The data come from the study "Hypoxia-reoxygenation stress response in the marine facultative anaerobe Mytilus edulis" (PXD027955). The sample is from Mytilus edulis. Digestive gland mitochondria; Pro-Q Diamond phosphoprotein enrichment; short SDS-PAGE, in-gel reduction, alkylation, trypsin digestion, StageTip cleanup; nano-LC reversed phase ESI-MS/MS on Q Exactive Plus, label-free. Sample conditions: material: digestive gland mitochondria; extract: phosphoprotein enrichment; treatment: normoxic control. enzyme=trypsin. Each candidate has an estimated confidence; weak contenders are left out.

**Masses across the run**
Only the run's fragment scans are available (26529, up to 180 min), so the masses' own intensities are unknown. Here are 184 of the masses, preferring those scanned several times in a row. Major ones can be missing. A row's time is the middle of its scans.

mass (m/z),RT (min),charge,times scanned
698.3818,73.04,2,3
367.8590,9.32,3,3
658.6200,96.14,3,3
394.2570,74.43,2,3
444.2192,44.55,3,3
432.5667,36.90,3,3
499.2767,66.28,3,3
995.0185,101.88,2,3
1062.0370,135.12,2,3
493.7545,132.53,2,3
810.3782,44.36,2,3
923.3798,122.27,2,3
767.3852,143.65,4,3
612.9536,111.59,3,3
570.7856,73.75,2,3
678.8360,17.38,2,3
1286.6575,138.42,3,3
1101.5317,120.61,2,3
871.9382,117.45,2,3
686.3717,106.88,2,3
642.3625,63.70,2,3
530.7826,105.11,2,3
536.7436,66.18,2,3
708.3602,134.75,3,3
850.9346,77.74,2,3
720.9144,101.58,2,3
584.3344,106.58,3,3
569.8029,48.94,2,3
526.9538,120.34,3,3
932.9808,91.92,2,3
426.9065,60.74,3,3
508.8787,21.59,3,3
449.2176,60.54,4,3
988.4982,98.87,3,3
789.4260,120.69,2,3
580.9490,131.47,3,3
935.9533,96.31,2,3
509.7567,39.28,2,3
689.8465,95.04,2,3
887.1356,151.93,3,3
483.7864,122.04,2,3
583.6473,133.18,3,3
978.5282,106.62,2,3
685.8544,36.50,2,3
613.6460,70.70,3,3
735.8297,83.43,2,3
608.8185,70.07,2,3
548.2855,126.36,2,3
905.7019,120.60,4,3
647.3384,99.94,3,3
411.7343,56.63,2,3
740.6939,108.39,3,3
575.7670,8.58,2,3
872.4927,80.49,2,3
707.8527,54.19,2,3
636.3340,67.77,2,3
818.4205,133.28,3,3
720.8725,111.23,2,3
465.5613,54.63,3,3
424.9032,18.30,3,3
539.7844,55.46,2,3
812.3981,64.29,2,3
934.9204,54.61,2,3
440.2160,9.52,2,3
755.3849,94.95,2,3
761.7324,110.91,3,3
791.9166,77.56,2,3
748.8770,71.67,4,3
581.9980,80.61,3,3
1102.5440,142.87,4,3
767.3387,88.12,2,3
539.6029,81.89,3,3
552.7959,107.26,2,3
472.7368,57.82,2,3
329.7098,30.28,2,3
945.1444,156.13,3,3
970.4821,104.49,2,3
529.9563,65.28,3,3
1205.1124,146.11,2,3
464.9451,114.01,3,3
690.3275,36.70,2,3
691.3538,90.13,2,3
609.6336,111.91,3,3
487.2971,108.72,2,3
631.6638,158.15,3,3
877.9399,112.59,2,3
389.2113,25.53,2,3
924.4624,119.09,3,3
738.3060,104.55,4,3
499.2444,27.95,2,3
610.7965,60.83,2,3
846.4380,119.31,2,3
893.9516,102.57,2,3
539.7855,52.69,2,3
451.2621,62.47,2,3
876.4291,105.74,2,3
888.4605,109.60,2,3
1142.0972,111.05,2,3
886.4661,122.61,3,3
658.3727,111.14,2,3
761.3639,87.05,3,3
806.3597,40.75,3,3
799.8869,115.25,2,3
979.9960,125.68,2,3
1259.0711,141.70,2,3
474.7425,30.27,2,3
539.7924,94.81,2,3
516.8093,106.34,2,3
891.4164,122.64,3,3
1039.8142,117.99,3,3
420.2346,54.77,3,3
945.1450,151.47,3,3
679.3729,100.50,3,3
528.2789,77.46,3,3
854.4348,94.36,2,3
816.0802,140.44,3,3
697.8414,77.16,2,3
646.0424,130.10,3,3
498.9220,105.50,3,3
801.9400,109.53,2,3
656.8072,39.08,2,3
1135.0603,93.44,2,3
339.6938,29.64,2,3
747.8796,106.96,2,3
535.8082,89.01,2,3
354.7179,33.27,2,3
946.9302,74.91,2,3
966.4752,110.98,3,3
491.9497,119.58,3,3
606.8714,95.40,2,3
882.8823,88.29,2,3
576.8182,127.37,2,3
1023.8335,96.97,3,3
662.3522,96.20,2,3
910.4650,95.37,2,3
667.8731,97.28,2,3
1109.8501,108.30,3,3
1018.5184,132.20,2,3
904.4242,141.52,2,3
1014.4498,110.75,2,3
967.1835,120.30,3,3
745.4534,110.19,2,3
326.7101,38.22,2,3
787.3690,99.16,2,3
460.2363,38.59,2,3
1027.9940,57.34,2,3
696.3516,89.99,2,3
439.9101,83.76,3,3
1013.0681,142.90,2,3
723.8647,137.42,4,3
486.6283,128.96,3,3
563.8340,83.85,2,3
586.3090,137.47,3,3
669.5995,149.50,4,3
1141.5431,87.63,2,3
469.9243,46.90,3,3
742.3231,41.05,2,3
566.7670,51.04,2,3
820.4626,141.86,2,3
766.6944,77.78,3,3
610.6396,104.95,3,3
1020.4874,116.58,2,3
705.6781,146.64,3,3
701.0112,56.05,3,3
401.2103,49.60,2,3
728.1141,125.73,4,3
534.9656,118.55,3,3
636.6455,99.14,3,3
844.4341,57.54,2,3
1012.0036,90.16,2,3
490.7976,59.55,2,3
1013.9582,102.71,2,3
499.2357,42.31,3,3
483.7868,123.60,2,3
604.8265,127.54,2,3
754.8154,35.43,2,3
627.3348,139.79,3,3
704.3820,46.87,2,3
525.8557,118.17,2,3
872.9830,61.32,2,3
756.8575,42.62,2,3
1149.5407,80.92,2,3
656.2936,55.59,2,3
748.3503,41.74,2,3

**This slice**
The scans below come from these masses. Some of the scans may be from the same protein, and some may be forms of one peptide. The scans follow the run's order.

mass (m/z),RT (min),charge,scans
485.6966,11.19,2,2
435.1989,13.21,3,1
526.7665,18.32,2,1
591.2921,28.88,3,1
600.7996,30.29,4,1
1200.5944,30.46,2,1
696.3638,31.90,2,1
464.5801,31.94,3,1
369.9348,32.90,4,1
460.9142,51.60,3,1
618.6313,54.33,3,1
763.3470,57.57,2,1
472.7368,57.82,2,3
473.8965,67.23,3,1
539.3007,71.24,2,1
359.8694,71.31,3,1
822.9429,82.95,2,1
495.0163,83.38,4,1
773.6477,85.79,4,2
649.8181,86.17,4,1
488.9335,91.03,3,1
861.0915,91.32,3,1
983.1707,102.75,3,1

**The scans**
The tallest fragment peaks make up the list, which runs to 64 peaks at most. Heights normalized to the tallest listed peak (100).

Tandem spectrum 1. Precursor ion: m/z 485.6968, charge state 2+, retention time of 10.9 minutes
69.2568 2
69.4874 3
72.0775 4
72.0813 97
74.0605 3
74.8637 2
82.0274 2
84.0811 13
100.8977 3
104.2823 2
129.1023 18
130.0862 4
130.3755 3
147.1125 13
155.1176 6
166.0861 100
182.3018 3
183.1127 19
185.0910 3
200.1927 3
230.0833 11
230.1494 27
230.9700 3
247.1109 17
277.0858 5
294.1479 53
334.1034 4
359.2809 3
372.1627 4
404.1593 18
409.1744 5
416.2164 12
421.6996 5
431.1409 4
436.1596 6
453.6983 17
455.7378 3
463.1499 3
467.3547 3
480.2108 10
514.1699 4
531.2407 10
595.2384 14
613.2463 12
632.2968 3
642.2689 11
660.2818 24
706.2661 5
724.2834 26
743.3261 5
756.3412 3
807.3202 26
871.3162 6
Candidate peptides:
1) VM(+15.99)EDADM(+15.99)K: 99%
Labelled peaks: 147.1125 -> y1; 294.1479 -> y2; 409.1744 -> y3; 480.2108 -> y4; 595.2384 -> y5; 724.2834 -> y6; 871.3162 -> y7; 436.1596 -> y7(2+); 247.1109 -> b2; 129.1023 -> y1-H2O; 130.0862 -> y1-NH3; 230.1494 -> y2-CH4SO; 416.2164 -> y4-CH4SO; 531.2407 -> y5-CH4SO; 660.2818 -> y6-CH4SO; 706.2661 -> y6-H2O; 807.3202 -> y7-CH4SO; 404.1593 -> y7-CH4SO(2+); 183.1127 -> b2-CH4SO; 613.2463 -> b6-CH4SO; 453.6983 -> prec-CH4SO(2+); 334.1034 -> int ADM(+15.99); 431.1409 -> int EDAD; 463.1499 -> int M(+15.99)EDA; 72.0813 -> imm V; 84.0811 -> imm K-NH3

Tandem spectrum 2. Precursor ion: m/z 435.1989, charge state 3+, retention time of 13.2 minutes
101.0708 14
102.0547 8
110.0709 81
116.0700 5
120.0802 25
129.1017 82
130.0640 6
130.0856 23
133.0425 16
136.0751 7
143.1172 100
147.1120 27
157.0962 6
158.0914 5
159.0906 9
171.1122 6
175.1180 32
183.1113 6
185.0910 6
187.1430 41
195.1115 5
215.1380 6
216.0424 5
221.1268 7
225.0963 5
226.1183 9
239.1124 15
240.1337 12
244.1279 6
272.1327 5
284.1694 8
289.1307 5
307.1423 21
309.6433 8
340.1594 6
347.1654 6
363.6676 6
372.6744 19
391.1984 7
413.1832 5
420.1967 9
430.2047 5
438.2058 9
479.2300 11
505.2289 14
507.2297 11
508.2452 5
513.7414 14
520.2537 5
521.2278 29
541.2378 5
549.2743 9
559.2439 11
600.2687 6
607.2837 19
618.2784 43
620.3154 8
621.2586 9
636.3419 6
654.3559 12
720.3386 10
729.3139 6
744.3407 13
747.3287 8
Candidate peptides: no confident match

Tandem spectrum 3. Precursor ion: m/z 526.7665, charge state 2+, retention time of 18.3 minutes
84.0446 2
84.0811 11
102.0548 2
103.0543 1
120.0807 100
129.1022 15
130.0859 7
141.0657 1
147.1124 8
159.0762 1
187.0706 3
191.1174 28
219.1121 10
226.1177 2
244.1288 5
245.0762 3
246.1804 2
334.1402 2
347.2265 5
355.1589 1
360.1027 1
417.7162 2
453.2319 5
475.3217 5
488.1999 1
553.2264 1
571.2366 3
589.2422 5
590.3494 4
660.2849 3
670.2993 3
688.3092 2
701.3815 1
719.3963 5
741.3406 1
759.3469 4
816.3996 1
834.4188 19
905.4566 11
Candidate peptides:
1) FADEDKTVK: 99%
Labelled peaks: 147.1124 -> y1; 246.1804 -> y2; 347.2265 -> y3; 475.3217 -> y4; 590.3494 -> y5; 719.3963 -> y6; 834.4188 -> y7; 417.7162 -> y7(2+); 905.4566 -> y8; 453.2319 -> y8(2+); 219.1121 -> b2; 334.1402 -> b3; 129.1022 -> y1-H2O; 130.0859 -> y1-NH3; 701.3815 -> y6-H2O; 191.1174 -> a2; 159.0762 -> int AD-CO; 187.0706 -> int AD; 244.1288 -> int DK; 245.0762 -> int DE; 360.1027 -> int DED; 488.1999 -> int DEDK; 84.0446 -> imm E-H2O; 84.0811 -> imm K-NH3; 102.0548 -> imm E; 120.0807 -> imm F

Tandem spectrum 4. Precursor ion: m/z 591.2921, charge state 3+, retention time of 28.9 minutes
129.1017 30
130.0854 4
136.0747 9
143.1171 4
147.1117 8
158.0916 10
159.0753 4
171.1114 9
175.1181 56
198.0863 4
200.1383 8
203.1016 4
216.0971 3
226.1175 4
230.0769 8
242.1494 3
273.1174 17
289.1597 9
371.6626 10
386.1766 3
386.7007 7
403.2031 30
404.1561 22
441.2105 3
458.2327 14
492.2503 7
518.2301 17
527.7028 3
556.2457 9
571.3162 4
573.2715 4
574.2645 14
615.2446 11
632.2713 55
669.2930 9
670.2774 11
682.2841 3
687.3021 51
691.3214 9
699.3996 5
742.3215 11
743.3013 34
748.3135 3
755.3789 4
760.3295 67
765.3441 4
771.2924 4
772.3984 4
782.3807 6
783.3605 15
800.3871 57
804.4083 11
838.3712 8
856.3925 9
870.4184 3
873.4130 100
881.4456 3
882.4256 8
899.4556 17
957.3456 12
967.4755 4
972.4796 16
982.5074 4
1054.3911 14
Candidate peptides:
1) GTGNKNN(+0.98)IVIQNDNNR: 45%
2) GTGNKN(+0.98)NIVIQNDNNR: 35%
3) GTGN(+0.98)KNNIVIQNDNNR: 15%
Localization is not certain.
Labelled peaks (top candidate): 175.1181 -> y1; 289.1597 -> y2; 403.2031 -> y3; 518.2301 -> y4; 632.2713 -> y5; 760.3295 -> y6; 873.4130 -> y7; 972.4796 -> y8; 159.0753 -> b2; 216.0971 -> b3; 458.2327 -> b5; 687.3021 -> b7; 800.3871 -> b8; 899.4556 -> b9; 158.0916 -> y1-NH3; 386.1766 -> y3-NH3; 615.2446 -> y5-NH3; 742.3215 -> y6-H2O; 743.3013 -> y6-NH3; 371.6626 -> y6-H2O(2+); 856.3925 -> y7-NH3; 198.0863 -> b3-H2O; 441.2105 -> b5-NH3; 669.2930 -> b7-H2O; 670.2774 -> b7-NH3; 782.3807 -> b8-H2O; 783.3605 -> b8-NH3; 881.4456 -> b9-H2O; 882.4256 -> b9-NH3; 230.0769 -> int NN(+0.98); 242.1494 -> int IQ; 273.1174 -> int TGN

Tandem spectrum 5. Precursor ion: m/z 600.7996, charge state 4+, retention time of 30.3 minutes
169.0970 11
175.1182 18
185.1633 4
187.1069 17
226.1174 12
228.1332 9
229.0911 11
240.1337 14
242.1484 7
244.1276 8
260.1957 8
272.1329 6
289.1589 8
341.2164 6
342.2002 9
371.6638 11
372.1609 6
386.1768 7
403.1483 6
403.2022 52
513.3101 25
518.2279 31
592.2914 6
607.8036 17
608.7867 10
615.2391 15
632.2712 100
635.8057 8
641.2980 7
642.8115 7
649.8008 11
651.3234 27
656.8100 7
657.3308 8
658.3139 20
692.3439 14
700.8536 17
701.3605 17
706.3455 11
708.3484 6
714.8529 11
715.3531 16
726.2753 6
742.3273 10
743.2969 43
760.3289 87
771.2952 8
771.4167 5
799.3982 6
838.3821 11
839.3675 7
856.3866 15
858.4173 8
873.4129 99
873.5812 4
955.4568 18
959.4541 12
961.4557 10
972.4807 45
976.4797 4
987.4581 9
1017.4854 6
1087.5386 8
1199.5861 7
Candidate peptides:
1) VSAEDKGTGNKNNIVIQNDNNR: 99%
Labelled peaks: 175.1182 -> y1; 289.1589 -> y2; 403.2022 -> y3; 518.2279 -> y4; 632.2712 -> y5; 760.3289 -> y6; 873.4129 -> y7; 972.4807 -> y8; 657.3308 -> y11(2+); 187.1069 -> b2; 1087.5386 -> b11; 658.3139 -> b13(2+); 714.8529 -> b14(2+); 272.1329 -> y2-NH3; 386.1768 -> y3-NH3; 615.2391 -> y5-NH3; 743.2969 -> y6-NH3; 371.6638 -> y6-H2O(2+); 856.3866 -> y7-NH3; 955.4568 -> y8-NH3; 169.0970 -> b2-H2O; 240.1337 -> b3-H2O; 592.2914 -> b12-H2O(2+); 649.8008 -> b13-NH3(2+); 706.3455 -> b14-NH3(2+); 228.1332 -> int NI; 229.0911 -> int NN; 242.1484 -> int IQ; 244.1276 -> int DK; 341.2164 -> int VIQ; 715.3531 -> b14(2+) M+1

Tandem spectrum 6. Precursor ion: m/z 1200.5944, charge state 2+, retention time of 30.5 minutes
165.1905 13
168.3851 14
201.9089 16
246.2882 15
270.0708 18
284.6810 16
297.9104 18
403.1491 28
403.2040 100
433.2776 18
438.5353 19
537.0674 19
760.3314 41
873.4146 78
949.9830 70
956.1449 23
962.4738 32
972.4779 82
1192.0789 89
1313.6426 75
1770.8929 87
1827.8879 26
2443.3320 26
The same neutral mass as scan 5, in a different charge state and at about the same time. The peaks in common include scan 5's y3, y6, y7 and y8.
Candidate peptides:
1) VSAEDKGTGNKNNIVIQNDNNR: 90%
Labelled peaks: 403.2040 -> y3; 760.3314 -> y6; 873.4146 -> y7; 972.4779 -> y8; 1313.6426 -> y11; 1770.8929 -> y16; 949.9830 -> y17(2+); 1192.0789 -> prec-NH3(2+)

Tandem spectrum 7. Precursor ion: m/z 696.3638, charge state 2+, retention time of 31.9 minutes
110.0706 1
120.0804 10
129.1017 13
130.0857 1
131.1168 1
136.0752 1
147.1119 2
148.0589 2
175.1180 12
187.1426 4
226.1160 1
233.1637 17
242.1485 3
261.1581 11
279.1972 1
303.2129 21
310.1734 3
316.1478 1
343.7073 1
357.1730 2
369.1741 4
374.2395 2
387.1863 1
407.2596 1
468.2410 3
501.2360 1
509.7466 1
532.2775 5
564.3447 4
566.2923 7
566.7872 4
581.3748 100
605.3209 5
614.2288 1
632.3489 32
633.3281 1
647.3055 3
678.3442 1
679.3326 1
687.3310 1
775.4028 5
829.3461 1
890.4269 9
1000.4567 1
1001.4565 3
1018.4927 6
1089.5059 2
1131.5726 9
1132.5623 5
Candidate peptides:
1) FILQDKDNDKR: 99%
Labelled peaks: 175.1180 -> y1; 303.2129 -> y2; 532.2775 -> y4; 647.3055 -> y5; 775.4028 -> y6; 890.4269 -> y7; 1018.4927 -> y8; 509.7466 -> y8(2+); 1131.5726 -> y9; 566.2923 -> y9(2+); 261.1581 -> b2; 374.2395 -> b3; 1089.5059 -> b9; 1001.4565 -> y8-NH3; 501.2360 -> y8-NH3(2+); 233.1637 -> a2; 357.1730 -> int LQD; 120.0804 -> imm F

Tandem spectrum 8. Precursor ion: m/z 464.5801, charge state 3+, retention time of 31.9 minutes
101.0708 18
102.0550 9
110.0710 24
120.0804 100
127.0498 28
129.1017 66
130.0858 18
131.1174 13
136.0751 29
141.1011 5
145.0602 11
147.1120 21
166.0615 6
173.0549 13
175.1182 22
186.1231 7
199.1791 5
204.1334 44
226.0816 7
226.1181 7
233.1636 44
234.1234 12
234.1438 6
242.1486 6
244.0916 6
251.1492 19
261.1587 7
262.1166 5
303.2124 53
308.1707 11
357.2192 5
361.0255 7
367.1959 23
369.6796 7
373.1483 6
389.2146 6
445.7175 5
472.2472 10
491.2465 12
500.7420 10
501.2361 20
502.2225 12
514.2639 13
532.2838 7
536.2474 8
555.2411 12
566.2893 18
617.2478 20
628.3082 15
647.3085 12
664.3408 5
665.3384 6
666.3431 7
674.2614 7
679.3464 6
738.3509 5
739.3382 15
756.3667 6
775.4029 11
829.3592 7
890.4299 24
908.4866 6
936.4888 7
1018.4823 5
The same neutral mass as scan 7, at another charge and at about the same time. The peaks in common include that scan's y1, y2, y4, y5, y6, y7, y8 and y9(2+).
Candidate peptides:
1) FILQDKDNDKR: 99%
Labelled peaks: 175.1182 -> y1; 303.2124 -> y2; 532.2838 -> y4; 647.3085 -> y5; 775.4029 -> y6; 890.4299 -> y7; 445.7175 -> y7(2+); 1018.4823 -> y8; 566.2893 -> y9(2+); 261.1587 -> b2; 500.7420 -> y8-H2O(2+); 501.2361 -> y8-NH3(2+); 233.1636 -> a2; 101.0708 -> imm Q; 120.0804 -> imm F
Likely interfering peptide: GDQNFYGK (2+), giving 147.1120 -> y1; 173.0549 -> b2; 204.1334 -> y2; 367.1959 -> y3; 514.2639 -> y4; 628.3082 -> y5; 756.3667 -> y6

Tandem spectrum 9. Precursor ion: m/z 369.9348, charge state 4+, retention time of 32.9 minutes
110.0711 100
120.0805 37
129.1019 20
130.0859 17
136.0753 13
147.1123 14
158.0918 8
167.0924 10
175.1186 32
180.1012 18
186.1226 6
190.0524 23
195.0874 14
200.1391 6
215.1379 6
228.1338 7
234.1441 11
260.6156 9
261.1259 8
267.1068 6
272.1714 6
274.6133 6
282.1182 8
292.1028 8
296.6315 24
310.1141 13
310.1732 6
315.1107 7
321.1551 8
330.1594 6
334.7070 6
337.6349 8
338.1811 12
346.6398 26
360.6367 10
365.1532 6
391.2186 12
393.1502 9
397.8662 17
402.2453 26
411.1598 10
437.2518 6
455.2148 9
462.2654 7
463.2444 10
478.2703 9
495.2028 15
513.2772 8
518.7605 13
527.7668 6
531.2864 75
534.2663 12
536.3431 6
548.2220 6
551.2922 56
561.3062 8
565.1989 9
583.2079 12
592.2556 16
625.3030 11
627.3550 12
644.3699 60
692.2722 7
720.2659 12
Candidate peptides:
1) LDGHESGHIENIR: 99%
Labelled peaks: 175.1186 -> y1; 402.2453 -> y3; 531.2864 -> y4; 644.3699 -> y5; 391.2186 -> y6(2+); 463.2444 -> y8(2+); 527.7668 -> y9(2+); 397.8662 -> y10(3+); 455.2148 -> y12(3+); 158.0918 -> y1-NH3; 513.2772 -> y4-H2O; 518.7605 -> y9-H2O(2+); 282.1182 -> int SGH; 310.1141 -> int DGH; 411.1598 -> int GHES; 110.0711 -> imm H

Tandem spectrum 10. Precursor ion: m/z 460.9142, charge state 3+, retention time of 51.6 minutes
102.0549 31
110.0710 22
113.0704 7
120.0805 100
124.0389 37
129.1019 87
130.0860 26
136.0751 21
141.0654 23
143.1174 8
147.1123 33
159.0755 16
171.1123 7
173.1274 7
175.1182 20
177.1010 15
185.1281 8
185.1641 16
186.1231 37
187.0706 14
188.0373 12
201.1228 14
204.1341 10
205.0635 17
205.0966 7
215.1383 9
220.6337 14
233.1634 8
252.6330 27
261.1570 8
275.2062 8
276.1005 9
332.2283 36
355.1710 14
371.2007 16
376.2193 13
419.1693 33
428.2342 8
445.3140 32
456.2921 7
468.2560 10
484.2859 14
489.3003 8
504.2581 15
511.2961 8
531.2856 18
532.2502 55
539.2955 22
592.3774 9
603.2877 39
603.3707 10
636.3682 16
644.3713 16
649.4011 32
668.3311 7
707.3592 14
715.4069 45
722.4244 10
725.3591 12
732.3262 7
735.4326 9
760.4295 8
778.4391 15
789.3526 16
Candidate peptides:
1) M(+15.99)RDIAEGFLGKK: 99%
Labelled peaks: 147.1123 -> y1; 275.2062 -> y2; 332.2283 -> y3; 445.3140 -> y4; 592.3774 -> y5; 649.4011 -> y6; 778.4391 -> y7; 539.2955 -> y10(2+); 419.1693 -> b3; 532.2502 -> b4; 603.2877 -> b5; 732.3262 -> b6; 789.3526 -> b7; 129.1019 -> y1-H2O; 130.0860 -> y1-NH3; 760.4295 -> y7-H2O; 355.1710 -> b3-CH4SO; 468.2560 -> b4-CH4SO; 668.3311 -> b6-CH4SO; 504.2581 -> a4; 102.0549 -> imm E; 120.0805 -> imm F

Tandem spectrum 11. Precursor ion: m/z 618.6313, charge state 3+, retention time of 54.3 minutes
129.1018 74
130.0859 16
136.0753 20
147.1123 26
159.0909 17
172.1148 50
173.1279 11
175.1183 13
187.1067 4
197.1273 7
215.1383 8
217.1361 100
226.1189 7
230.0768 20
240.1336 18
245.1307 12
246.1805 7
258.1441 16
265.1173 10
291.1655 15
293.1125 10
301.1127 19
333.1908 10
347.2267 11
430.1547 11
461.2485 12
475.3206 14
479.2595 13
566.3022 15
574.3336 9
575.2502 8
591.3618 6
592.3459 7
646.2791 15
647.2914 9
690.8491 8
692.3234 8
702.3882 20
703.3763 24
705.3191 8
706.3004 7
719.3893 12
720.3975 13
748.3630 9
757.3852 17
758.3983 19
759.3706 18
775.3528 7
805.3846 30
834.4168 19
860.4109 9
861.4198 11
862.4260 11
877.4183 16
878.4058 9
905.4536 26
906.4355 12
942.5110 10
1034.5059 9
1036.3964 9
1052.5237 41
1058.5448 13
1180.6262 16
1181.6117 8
Relative to scan 3, this peptide measures about 801.35 Da heavier. Recurring here: scan 3's y1, y2, y3, y4, y6, y7 and y8.
Candidate peptides:
1) MINDAEKFADEDKTVK: 90%
Labelled peaks: 147.1123 -> y1; 246.1805 -> y2; 347.2267 -> y3; 475.3206 -> y4; 719.3893 -> y6; 834.4168 -> y7; 905.4536 -> y8; 1052.5237 -> y9; 1180.6262 -> y10; 690.8491 -> y12(2+); 748.3630 -> y13(2+); 805.3846 -> y14(2+); 245.1307 -> b2; 129.1018 -> y1-H2O; 130.0859 -> y1-NH3; 1034.5059 -> y9-H2O; 217.1361 -> a2; 301.1127 -> int NDA; 430.1547 -> int NDAE

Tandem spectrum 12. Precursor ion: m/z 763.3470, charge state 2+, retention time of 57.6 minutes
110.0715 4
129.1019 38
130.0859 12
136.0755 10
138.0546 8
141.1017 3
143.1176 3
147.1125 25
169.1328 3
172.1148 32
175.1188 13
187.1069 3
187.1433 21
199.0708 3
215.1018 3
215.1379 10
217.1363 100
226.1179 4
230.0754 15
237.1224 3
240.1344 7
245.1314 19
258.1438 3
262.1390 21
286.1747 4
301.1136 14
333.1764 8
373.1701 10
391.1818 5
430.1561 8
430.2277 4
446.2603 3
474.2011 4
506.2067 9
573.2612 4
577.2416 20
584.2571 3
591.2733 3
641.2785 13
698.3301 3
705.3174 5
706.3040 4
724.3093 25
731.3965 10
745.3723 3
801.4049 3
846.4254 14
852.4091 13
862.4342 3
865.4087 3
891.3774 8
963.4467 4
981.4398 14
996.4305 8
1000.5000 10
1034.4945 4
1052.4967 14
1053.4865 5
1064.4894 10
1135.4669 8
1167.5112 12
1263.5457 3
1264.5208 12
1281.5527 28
Against scan 11, the neutral mass is about 328.19 Da lighter. The peaks in common include that scan's b2 and y1. Shifted by that mass, divided by the ion's charge: that scan's y13(2+) to 584.2571 (y10(2+) here), y14(2+) to 641.2785 (y11(2+) here).
Candidate peptides:
1) MINDAEKFADEDK: 99%
Labelled peaks: 147.1125 -> y1; 262.1390 -> y2; 391.1818 -> y3; 506.2067 -> y4; 577.2416 -> y5; 724.3093 -> y6; 852.4091 -> y7; 981.4398 -> y8; 1052.4967 -> y9; 1167.5112 -> y10; 584.2571 -> y10(2+); 1281.5527 -> y11; 641.2785 -> y11(2+); 245.1314 -> b2; 474.2011 -> b4; 129.1019 -> y1-H2O; 130.0859 -> y1-NH3; 373.1701 -> y3-H2O; 706.3040 -> y6-H2O; 963.4467 -> y8-H2O; 1034.4945 -> y9-H2O; 1263.5457 -> y11-H2O; 1264.5208 -> y11-NH3; 217.1363 -> a2; 230.0754 -> int ND; 240.1344 -> int EK-H2O; 258.1438 -> int EK; 301.1136 -> int NDA; 430.1561 -> int NDAE

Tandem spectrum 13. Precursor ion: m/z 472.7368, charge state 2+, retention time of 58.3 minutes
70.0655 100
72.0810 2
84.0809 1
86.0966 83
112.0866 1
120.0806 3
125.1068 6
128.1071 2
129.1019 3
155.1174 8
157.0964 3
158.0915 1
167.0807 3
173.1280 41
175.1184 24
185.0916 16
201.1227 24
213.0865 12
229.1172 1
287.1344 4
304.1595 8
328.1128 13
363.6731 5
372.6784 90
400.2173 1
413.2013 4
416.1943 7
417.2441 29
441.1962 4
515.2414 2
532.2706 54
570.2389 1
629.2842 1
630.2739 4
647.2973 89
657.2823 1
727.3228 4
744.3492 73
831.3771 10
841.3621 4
Candidate peptides:
1) LSPDDIER: 99%
Labelled peaks: 175.1184 -> y1; 304.1595 -> y2; 417.2441 -> y3; 532.2706 -> y4; 647.2973 -> y5; 744.3492 -> y6; 372.6784 -> y6(2+); 831.3771 -> y7; 416.1943 -> y7(2+); 201.1227 -> b2; 413.2013 -> b4; 158.0915 -> y1-NH3; 287.1344 -> y2-NH3; 400.2173 -> y3-NH3; 515.2414 -> y4-NH3; 629.2842 -> y5-H2O; 630.2739 -> y5-NH3; 727.3228 -> y6-NH3; 363.6731 -> y6-H2O(2+); 173.1280 -> a2; 157.0964 -> int SP-CO; 167.0807 -> int SP-H2O; 185.0916 -> int SP; 213.0865 -> int PD; 229.1172 -> int DI; 328.1128 -> int PDD; 441.1962 -> int PDDI; 570.2389 -> int PDDIE; 70.0655 -> imm P; 86.0966 -> imm L/I; 112.0866 -> imm R-NH3

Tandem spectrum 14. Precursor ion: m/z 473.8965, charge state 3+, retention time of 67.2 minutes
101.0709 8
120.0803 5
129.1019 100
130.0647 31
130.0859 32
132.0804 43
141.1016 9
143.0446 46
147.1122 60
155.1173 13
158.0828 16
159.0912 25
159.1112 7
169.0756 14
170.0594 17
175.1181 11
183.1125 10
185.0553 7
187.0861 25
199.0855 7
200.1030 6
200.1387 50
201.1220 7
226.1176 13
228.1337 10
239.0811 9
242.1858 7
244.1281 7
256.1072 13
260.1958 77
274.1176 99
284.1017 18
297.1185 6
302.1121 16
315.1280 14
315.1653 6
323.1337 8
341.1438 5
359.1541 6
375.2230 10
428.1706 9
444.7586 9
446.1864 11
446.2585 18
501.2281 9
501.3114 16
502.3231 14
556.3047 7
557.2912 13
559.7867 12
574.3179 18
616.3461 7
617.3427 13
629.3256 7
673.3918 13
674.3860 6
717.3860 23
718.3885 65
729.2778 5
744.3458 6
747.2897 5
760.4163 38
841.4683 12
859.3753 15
Candidate peptides:
1) DWDDKSVQADIK: 99%
Labelled peaks: 147.1122 -> y1; 260.1958 -> y2; 375.2230 -> y3; 446.2585 -> y4; 574.3179 -> y5; 673.3918 -> y6; 760.4163 -> y7; 444.7586 -> y8(2+); 559.7867 -> y10(2+); 302.1121 -> b2; 747.2897 -> b6; 129.1019 -> y1-H2O; 130.0859 -> y1-NH3; 242.1858 -> y2-H2O; 556.3047 -> y5-H2O; 557.2912 -> y5-NH3; 284.1017 -> b2-H2O; 729.2778 -> b6-H2O; 274.1176 -> a2; 315.1280 -> int QAD; 315.1653 -> int SVQ; 359.1541 -> int DDK; 446.1864 -> int DDKS; 101.0709 -> imm Q; 159.0912 -> imm W

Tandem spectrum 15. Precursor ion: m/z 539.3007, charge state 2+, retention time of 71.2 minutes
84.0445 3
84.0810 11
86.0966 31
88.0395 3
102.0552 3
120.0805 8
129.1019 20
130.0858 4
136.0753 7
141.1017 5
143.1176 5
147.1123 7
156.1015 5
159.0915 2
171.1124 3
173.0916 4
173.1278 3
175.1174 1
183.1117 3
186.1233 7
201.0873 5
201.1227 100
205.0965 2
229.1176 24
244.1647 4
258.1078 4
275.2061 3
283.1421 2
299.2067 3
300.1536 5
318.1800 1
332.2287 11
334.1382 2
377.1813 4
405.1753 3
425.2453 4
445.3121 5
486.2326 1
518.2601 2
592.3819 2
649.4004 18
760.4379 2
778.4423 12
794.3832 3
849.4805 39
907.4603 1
Against scan 10, this peptide measures about 303.13 Da lighter. Shared peaks include that scan's y1, y2, y3, y4, y5, y6 and y7. Moved by the same mass: that scan's b4 to 229.1176 (b2 here), b5 to 300.1536 (b3 here).
Candidate peptides:
1) DIAEGFLGKK: 99%
Labelled peaks: 147.1123 -> y1; 275.2061 -> y2; 332.2287 -> y3; 445.3121 -> y4; 592.3819 -> y5; 649.4004 -> y6; 778.4423 -> y7; 849.4805 -> y8; 425.2453 -> y8(2+); 229.1176 -> b2; 300.1536 -> b3; 129.1019 -> y1-H2O; 130.0858 -> y1-NH3; 760.4379 -> y7-H2O; 88.0395 -> a1; 201.1227 -> a2; 143.1176 -> int LG-CO; 171.1124 -> int LG; 173.0916 -> int AE-CO; 186.1233 -> int GK; 201.0873 -> int AE; 205.0965 -> int GF; 258.1078 -> int AEG; 299.2067 -> int LGK; 318.1800 -> int GFL; 334.1382 -> int EGF; 405.1753 -> int AEGF; 84.0445 -> imm E-H2O; 84.0810 -> imm K-NH3; 86.0966 -> imm L/I; 102.0552 -> imm E; 120.0805 -> imm F

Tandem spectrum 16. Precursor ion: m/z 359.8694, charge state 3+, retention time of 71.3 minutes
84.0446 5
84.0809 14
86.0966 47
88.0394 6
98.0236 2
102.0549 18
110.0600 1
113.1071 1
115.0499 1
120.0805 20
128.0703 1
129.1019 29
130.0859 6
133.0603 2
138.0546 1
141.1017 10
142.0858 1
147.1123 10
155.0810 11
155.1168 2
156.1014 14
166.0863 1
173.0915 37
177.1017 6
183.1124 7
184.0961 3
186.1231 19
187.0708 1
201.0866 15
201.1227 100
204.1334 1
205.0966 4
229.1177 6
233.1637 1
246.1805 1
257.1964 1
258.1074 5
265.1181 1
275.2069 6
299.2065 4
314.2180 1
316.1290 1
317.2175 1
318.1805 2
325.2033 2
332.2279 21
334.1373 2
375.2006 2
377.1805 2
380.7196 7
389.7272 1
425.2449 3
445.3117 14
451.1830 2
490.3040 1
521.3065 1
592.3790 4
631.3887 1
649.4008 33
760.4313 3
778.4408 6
Same neutral mass as scan 15, in a different charge state and at about the same time. The peaks in common include that scan's y1, y2, y3, y4, y5, y6, y7 and y8(2+).
Candidate peptides:
1) DIAEGFLGKK: 99%
Labelled peaks: 147.1123 -> y1; 275.2069 -> y2; 332.2279 -> y3; 445.3117 -> y4; 592.3790 -> y5; 649.4008 -> y6; 325.2033 -> y6(2+); 778.4408 -> y7; 389.7272 -> y7(2+); 425.2449 -> y8(2+); 229.1177 -> b2; 129.1019 -> y1-H2O; 130.0859 -> y1-NH3; 257.1964 -> y2-H2O; 314.2180 -> y3-H2O; 760.4313 -> y7-H2O; 380.7196 -> y7-H2O(2+); 88.0394 -> a1; 201.1227 -> a2; 173.0915 -> int AE-CO; 177.1017 -> int GF-CO; 186.1231 -> int GK; 187.0708 -> int EG; 201.0866 -> int AE; 205.0966 -> int GF; 258.1074 -> int AEG; 299.2065 -> int LGK; 316.1290 -> int EGF-H2O; 318.1805 -> int GFL; 334.1373 -> int EGF; 375.2006 -> int GFLG; 84.0446 -> imm E-H2O; 84.0809 -> imm K-NH3; 86.0966 -> imm L/I; 102.0549 -> imm E; 120.0805 -> imm F

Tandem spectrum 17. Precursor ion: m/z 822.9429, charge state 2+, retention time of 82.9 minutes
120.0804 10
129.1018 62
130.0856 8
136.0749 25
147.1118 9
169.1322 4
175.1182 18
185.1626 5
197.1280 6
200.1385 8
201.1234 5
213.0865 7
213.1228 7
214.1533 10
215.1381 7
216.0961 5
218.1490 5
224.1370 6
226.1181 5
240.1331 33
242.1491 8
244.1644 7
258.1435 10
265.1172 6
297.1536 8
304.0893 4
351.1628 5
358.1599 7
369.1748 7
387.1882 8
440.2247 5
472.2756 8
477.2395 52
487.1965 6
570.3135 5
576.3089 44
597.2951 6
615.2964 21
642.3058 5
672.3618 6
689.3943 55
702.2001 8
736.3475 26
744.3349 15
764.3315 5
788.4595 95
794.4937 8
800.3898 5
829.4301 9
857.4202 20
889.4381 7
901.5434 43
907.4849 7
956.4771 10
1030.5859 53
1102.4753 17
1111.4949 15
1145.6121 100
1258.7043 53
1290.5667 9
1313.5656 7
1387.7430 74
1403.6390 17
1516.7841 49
Candidate peptides:
1) KEEIDEIVLVGGSTR: 99%
Labelled peaks: 175.1182 -> y1; 477.2395 -> y5; 576.3089 -> y6; 689.3943 -> y7; 788.4595 -> y8; 901.5434 -> y9; 1030.5859 -> y10; 1145.6121 -> y11; 1258.7043 -> y12; 1387.7430 -> y13; 1516.7841 -> y14; 258.1435 -> b2; 387.1882 -> b3; 615.2964 -> b5; 744.3349 -> b6; 857.4202 -> b7; 672.3618 -> y7-NH3; 240.1331 -> b2-H2O; 369.1748 -> b3-H2O; 829.4301 -> a7; 358.1599 -> int EID

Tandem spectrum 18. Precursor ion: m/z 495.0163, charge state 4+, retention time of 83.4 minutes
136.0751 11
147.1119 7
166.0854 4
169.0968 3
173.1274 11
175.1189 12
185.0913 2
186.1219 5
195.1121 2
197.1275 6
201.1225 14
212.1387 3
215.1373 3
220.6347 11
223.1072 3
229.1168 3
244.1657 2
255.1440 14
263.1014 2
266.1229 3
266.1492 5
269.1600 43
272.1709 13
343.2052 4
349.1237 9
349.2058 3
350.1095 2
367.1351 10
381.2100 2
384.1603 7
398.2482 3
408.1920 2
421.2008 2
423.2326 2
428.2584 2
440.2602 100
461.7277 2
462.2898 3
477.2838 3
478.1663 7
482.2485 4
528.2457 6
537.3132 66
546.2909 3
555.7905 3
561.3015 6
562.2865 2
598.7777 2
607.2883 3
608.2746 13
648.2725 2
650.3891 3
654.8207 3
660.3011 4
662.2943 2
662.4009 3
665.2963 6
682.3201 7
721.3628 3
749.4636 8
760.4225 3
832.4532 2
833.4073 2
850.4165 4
Candidate peptides:
1) DNHQLGKFDLTGIPPAPR isolated at M+1: 99%
Labelled peaks: 175.1189 -> y1; 272.1709 -> y2; 343.2052 -> y3; 440.2602 -> y4; 220.6347 -> y4(2+); 537.3132 -> y5; 269.1600 -> y5(2+); 650.3891 -> y6; 367.1351 -> b3; 608.2746 -> b5; 665.2963 -> b6; 528.2457 -> b9(2+); 255.1440 -> y2-NH3; 423.2326 -> y4-NH3; 349.1237 -> b3-H2O; 350.1095 -> b3-NH3; 478.1663 -> b4-NH3; 648.2725 -> b6-NH3; 461.7277 -> b8-H2O(2+); 654.8207 -> b12-H2O(2+); 169.0968 -> int PA; 186.1219 -> int GK; 195.1121 -> int PP; 197.1275 -> int LT-H2O; 201.1225 -> int DL-CO; 215.1373 -> int LT; 229.1168 -> int DL; 263.1014 -> int FD; 266.1229 -> int HQ; 266.1492 -> int PPA

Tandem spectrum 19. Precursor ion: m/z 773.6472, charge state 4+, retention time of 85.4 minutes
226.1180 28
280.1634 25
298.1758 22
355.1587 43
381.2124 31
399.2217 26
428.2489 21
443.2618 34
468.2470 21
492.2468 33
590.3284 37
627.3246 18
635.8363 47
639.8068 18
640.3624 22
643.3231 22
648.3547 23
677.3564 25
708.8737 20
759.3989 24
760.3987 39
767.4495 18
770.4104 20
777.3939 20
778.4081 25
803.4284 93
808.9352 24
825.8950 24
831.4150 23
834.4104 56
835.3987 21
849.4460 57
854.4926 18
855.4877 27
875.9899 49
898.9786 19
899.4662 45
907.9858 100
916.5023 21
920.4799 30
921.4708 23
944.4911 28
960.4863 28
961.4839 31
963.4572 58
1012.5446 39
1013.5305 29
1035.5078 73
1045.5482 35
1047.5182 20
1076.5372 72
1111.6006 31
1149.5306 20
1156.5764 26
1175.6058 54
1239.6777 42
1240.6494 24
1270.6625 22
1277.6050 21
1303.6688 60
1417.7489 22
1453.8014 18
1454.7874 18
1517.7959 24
Candidate peptides:
1) KSQVFSTAADNQPTVTIQVLEGERPM(+15.99)TK: 99%
Labelled peaks: 492.2468 -> y4; 648.3547 -> y5; 777.3939 -> y6; 834.4104 -> y7; 963.4572 -> y8; 1076.5372 -> y9; 1175.6058 -> y10; 1303.6688 -> y11; 708.8737 -> y12(2+); 1517.7959 -> y13; 759.3989 -> y13(2+); 808.9352 -> y14(2+); 907.9858 -> y16(2+); 443.2618 -> b4; 590.3284 -> b5; 677.3564 -> b6; 778.4081 -> b7; 849.4460 -> b8; 920.4799 -> b9; 1035.5078 -> b10; 1277.6050 -> b12; 428.2489 -> y4-CH4SO; 770.4104 -> y7-CH4SO; 1012.5446 -> y9-CH4SO; 1111.6006 -> y10-CH4SO; 643.3231 -> y11-H2O(2+); 1453.8014 -> y13-CH4SO; 875.9899 -> y16-CH4SO(2+); 898.9786 -> y16-H2O(2+); 899.4662 -> y16-NH3(2+); 760.3987 -> b7-H2O; 226.1180 -> int QP; 280.1634 -> int PTV-H2O; 298.1758 -> int PTV; 399.2217 -> int PTVT; 640.3624 -> int PTVTIQ

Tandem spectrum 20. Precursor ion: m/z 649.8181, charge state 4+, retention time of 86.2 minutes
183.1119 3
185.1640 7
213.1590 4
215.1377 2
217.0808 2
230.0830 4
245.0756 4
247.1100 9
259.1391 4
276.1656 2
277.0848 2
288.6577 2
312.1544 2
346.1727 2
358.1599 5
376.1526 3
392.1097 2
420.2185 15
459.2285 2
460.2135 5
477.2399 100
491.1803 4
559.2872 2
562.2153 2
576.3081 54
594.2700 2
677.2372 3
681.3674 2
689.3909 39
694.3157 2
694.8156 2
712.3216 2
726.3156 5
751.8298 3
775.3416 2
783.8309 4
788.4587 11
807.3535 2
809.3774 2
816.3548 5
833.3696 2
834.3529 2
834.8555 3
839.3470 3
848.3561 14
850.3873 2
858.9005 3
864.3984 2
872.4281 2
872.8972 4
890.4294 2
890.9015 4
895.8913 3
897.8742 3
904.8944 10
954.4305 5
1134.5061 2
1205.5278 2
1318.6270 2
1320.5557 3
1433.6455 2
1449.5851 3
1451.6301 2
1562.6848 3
Compared with scan 17, the neutral mass is about 951.37 Da heavier. Shared peaks include scan 17's y5, y6, y7 and y8.
Candidate peptides:
1) VM(+15.99)EDADM(+15.99)KKEEIDEIVLVGGSTR: 99%
Labelled peaks: 276.1656 -> y2; 420.2185 -> y4; 477.2399 -> y5; 576.3081 -> y6; 288.6577 -> y6(2+); 689.3909 -> y7; 788.4587 -> y8; 247.1100 -> b2; 376.1526 -> b3; 491.1803 -> b4; 562.2153 -> b5; 677.2372 -> b6; 1451.6301 -> b12; 726.3156 -> b12(2+); 783.8309 -> b13(2+); 848.3561 -> b14(2+); 904.8944 -> b15(2+); 954.4305 -> b16(2+); 259.1391 -> y2-NH3; 346.1727 -> y3-NH3; 459.2285 -> y5-H2O; 460.2135 -> y5-NH3; 183.1119 -> b2-CH4SO; 312.1544 -> b3-CH4SO; 839.3470 -> b14-H2O(2+); 895.8913 -> b15-H2O(2+); 185.1640 -> int IV-CO; 213.1590 -> int IV; 217.0808 -> int ED-CO; 245.0756 -> int ED; 277.0848 -> int M(+15.99)E; 358.1599 -> int EID; 392.1097 -> int M(+15.99)ED

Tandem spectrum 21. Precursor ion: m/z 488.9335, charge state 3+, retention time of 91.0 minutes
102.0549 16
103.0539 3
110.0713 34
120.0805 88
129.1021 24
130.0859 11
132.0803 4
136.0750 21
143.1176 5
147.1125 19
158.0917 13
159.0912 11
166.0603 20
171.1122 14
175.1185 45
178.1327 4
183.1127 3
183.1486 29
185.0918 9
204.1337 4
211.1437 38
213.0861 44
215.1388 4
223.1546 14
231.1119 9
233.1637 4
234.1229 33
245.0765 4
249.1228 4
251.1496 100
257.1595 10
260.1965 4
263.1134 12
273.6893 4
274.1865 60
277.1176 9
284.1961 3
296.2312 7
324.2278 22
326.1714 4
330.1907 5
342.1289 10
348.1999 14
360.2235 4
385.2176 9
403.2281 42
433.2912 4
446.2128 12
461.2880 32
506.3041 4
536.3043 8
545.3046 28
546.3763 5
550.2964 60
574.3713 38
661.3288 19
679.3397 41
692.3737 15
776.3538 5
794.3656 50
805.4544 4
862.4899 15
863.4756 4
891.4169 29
Candidate peptides:
1) LHPLLPDEFEVR: 99%
Labelled peaks: 175.1185 -> y1; 274.1865 -> y2; 403.2281 -> y3; 550.2964 -> y4; 679.3397 -> y5; 794.3656 -> y6; 891.4169 -> y7; 446.2128 -> y7(2+); 251.1496 -> b2; 348.1999 -> b3; 461.2880 -> b4; 574.3713 -> b5; 158.0917 -> y1-NH3; 257.1595 -> y2-NH3; 385.2176 -> y3-H2O; 661.3288 -> y5-H2O; 776.3538 -> y6-H2O; 330.1907 -> b3-H2O; 223.1546 -> a2; 433.2912 -> a4; 546.3763 -> a5; 183.1486 -> int PL-CO; 185.0918 -> int PD-CO; 211.1437 -> int PL; 213.0861 -> int PD; 245.0765 -> int DE; 249.1228 -> int EF-CO; 277.1176 -> int EF; 324.2278 -> int PLL; 326.1714 -> int LPD; 342.1289 -> int PDE; 536.3043 -> int PLLPD; 102.0549 -> imm E; 110.0713 -> imm H; 120.0805 -> imm F

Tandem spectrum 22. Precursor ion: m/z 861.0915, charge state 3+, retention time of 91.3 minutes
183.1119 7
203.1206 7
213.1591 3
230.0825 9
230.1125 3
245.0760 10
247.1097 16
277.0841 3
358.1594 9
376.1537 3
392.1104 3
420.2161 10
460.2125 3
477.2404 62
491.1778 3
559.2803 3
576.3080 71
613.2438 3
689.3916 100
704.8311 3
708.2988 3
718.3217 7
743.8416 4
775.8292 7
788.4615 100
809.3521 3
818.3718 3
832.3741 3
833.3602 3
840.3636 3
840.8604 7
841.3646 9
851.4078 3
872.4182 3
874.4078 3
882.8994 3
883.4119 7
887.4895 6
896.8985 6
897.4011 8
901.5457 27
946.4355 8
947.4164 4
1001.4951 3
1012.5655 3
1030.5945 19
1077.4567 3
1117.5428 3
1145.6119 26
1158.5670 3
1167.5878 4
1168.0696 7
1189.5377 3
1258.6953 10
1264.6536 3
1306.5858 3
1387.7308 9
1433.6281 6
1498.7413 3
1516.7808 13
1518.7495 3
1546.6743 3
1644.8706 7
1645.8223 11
Candidate peptides:
1) VM(+15.99)EDADMKKEEIDEIVLVGGSTR isolated at M+1: 99%
Labelled peaks: 420.2161 -> y4; 477.2404 -> y5; 576.3080 -> y6; 689.3916 -> y7; 788.4615 -> y8; 901.5457 -> y9; 1030.5945 -> y10; 1145.6119 -> y11; 1258.6953 -> y12; 1387.7308 -> y13; 1516.7808 -> y14; 1644.8706 -> y15; 1167.5878 -> y21(2+); 247.1097 -> b2; 376.1537 -> b3; 491.1778 -> b4; 718.3217 -> b12(2+); 775.8292 -> b13(2+); 840.3636 -> b14(2+); 896.8985 -> b15(2+); 946.4355 -> b16(2+); 460.2125 -> y5-NH3; 559.2803 -> y6-NH3; 1012.5655 -> y10-H2O; 1001.4951 -> y18-NH3(2+); 1158.5670 -> y21-H2O(2+); 183.1119 -> b2-CH4SO; 613.2438 -> b6-CH4SO; 213.1591 -> int IV; 245.0760 -> int ED; 277.0841 -> int M(+15.99)E; 358.1594 -> int EID; 392.1104 -> int M(+15.99)ED; 840.8604 -> b14(2+) M+1; 841.3646 -> b14(2+) M+2; 897.4011 -> b15(2+) M+1

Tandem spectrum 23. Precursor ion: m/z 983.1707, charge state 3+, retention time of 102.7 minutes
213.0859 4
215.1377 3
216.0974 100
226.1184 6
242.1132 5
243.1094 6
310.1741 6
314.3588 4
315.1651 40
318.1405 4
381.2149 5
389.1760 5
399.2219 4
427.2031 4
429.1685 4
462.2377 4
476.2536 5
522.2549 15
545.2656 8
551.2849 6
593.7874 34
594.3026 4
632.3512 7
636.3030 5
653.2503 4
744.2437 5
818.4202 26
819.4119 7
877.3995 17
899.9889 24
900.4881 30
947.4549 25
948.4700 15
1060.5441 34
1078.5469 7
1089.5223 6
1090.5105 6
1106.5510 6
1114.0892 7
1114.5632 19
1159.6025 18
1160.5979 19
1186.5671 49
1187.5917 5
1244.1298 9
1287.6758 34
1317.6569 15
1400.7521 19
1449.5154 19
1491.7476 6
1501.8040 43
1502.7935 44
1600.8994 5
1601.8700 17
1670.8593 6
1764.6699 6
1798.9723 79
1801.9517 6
Candidate peptides:
1) SQVFSTAADNQPTVTIQVLEGERPMTK: 99%
Labelled peaks: 476.2536 -> y4; 632.3512 -> y5; 818.4202 -> y7; 947.4549 -> y8; 1060.5441 -> y9; 1159.6025 -> y10; 1287.6758 -> y11; 1400.7521 -> y12; 1501.8040 -> y13; 1600.8994 -> y14; 1798.9723 -> y16; 899.9889 -> y16(2+); 1078.5469 -> y19(2+); 1114.0892 -> y20(2+); 216.0974 -> b2; 315.1651 -> b3; 462.2377 -> b4; 522.2549 -> y9-NH3(2+); 215.1377 -> int TI; 226.1184 -> int QP; 243.1094 -> int NQ; 399.2219 -> int PTVT; 900.4881 -> y16(2+) M+1; 1160.5979 -> y10 M+1

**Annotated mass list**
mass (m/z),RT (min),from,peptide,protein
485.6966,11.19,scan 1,VM(+15.99)EDADM(+15.99)K,HSPA5 (A0A8S3T5E1)
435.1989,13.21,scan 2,not assigned,-
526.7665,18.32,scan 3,FADEDKTVK,HSPA5 (A0A8S3T5E1)
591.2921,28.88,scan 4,GTGNKNN(+0.98)IVIQNDNNR (site uncertain),HSPA5 (A0A8S3T5E1)
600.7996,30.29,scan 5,VSAEDKGTGNKNNIVIQNDNNR,HSPA5 (A0A8S3T5E1)
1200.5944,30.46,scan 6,VSAEDKGTGNKNNIVIQNDNNR,HSPA5 (A0A8S3T5E1)
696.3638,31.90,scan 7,FILQDKDNDKR,PH-4 (A0A8S3U984)
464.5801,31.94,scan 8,FILQDKDNDKR,PH-4 (A0A8S3U984)
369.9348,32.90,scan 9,LDGHESGHIENIR,PH-4 (A0A8S3U984)
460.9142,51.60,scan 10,M(+15.99)RDIAEGFLGKK,HSPA5 (A0A8S3T5E1)
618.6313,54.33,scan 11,MINDAEKFADEDKTVK,HSPA5 (A0A8S3T5E1)
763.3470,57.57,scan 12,MINDAEKFADEDK,HSPA5 (A0A8S3T5E1)
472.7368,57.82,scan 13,LSPDDIER,HSPA5 (A0A8S3T5E1)
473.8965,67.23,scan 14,DWDDKSVQADIK,HSPA5 (A0A8S3T5E1)
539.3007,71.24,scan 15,DIAEGFLGKK,HSPA5 (A0A8S3T5E1)
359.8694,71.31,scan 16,DIAEGFLGKK,HSPA5 (A0A8S3T5E1)
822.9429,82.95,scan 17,KEEIDEIVLVGGSTR,HSPA5 (A0A8S3T5E1)
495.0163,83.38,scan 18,DNHQLGKFDLTGIPPAPR isolated at M+1,HSPA5 (A0A8S3T5E1)
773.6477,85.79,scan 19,KSQVFSTAADNQPTVTIQVLEGERPM(+15.99)TK,HSPA5 (A0A8S3T5E1)
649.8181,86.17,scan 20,VM(+15.99)EDADM(+15.99)KKEEIDEIVLVGGSTR,HSPA5 (A0A8S3T5E1)
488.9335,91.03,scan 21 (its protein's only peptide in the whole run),LHPLLPDEFEVR,Peroxidase (A0A8S3Q2X2) (rests on one peptide)
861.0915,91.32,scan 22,VM(+15.99)EDADMKKEEIDEIVLVGGSTR isolated at M+1,HSPA5 (A0A8S3T5E1)
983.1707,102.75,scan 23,SQVFSTAADNQPTVTIQVLEGERPMTK,HSPA5 (A0A8S3T5E1)

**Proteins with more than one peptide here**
- Scans 1, 3, 4, 5, 6, 10, 11, 12, 13, 14, 15, 16, 17, 18, 19, 20, 22 and 23: 15 peptides of HSPA5 (MEDL_40066, A0A8S3T5E1). These scans cover residues 120-131, 170-181, 362-384, 464-509 and 528-573 of its 679 residues.
- Scans 7, 8 and 9: 2 peptides of PH-4 (MEDL_52365, A0A8S3U984). These scans cover residues 50-62 and 118-128 of its 393 residues.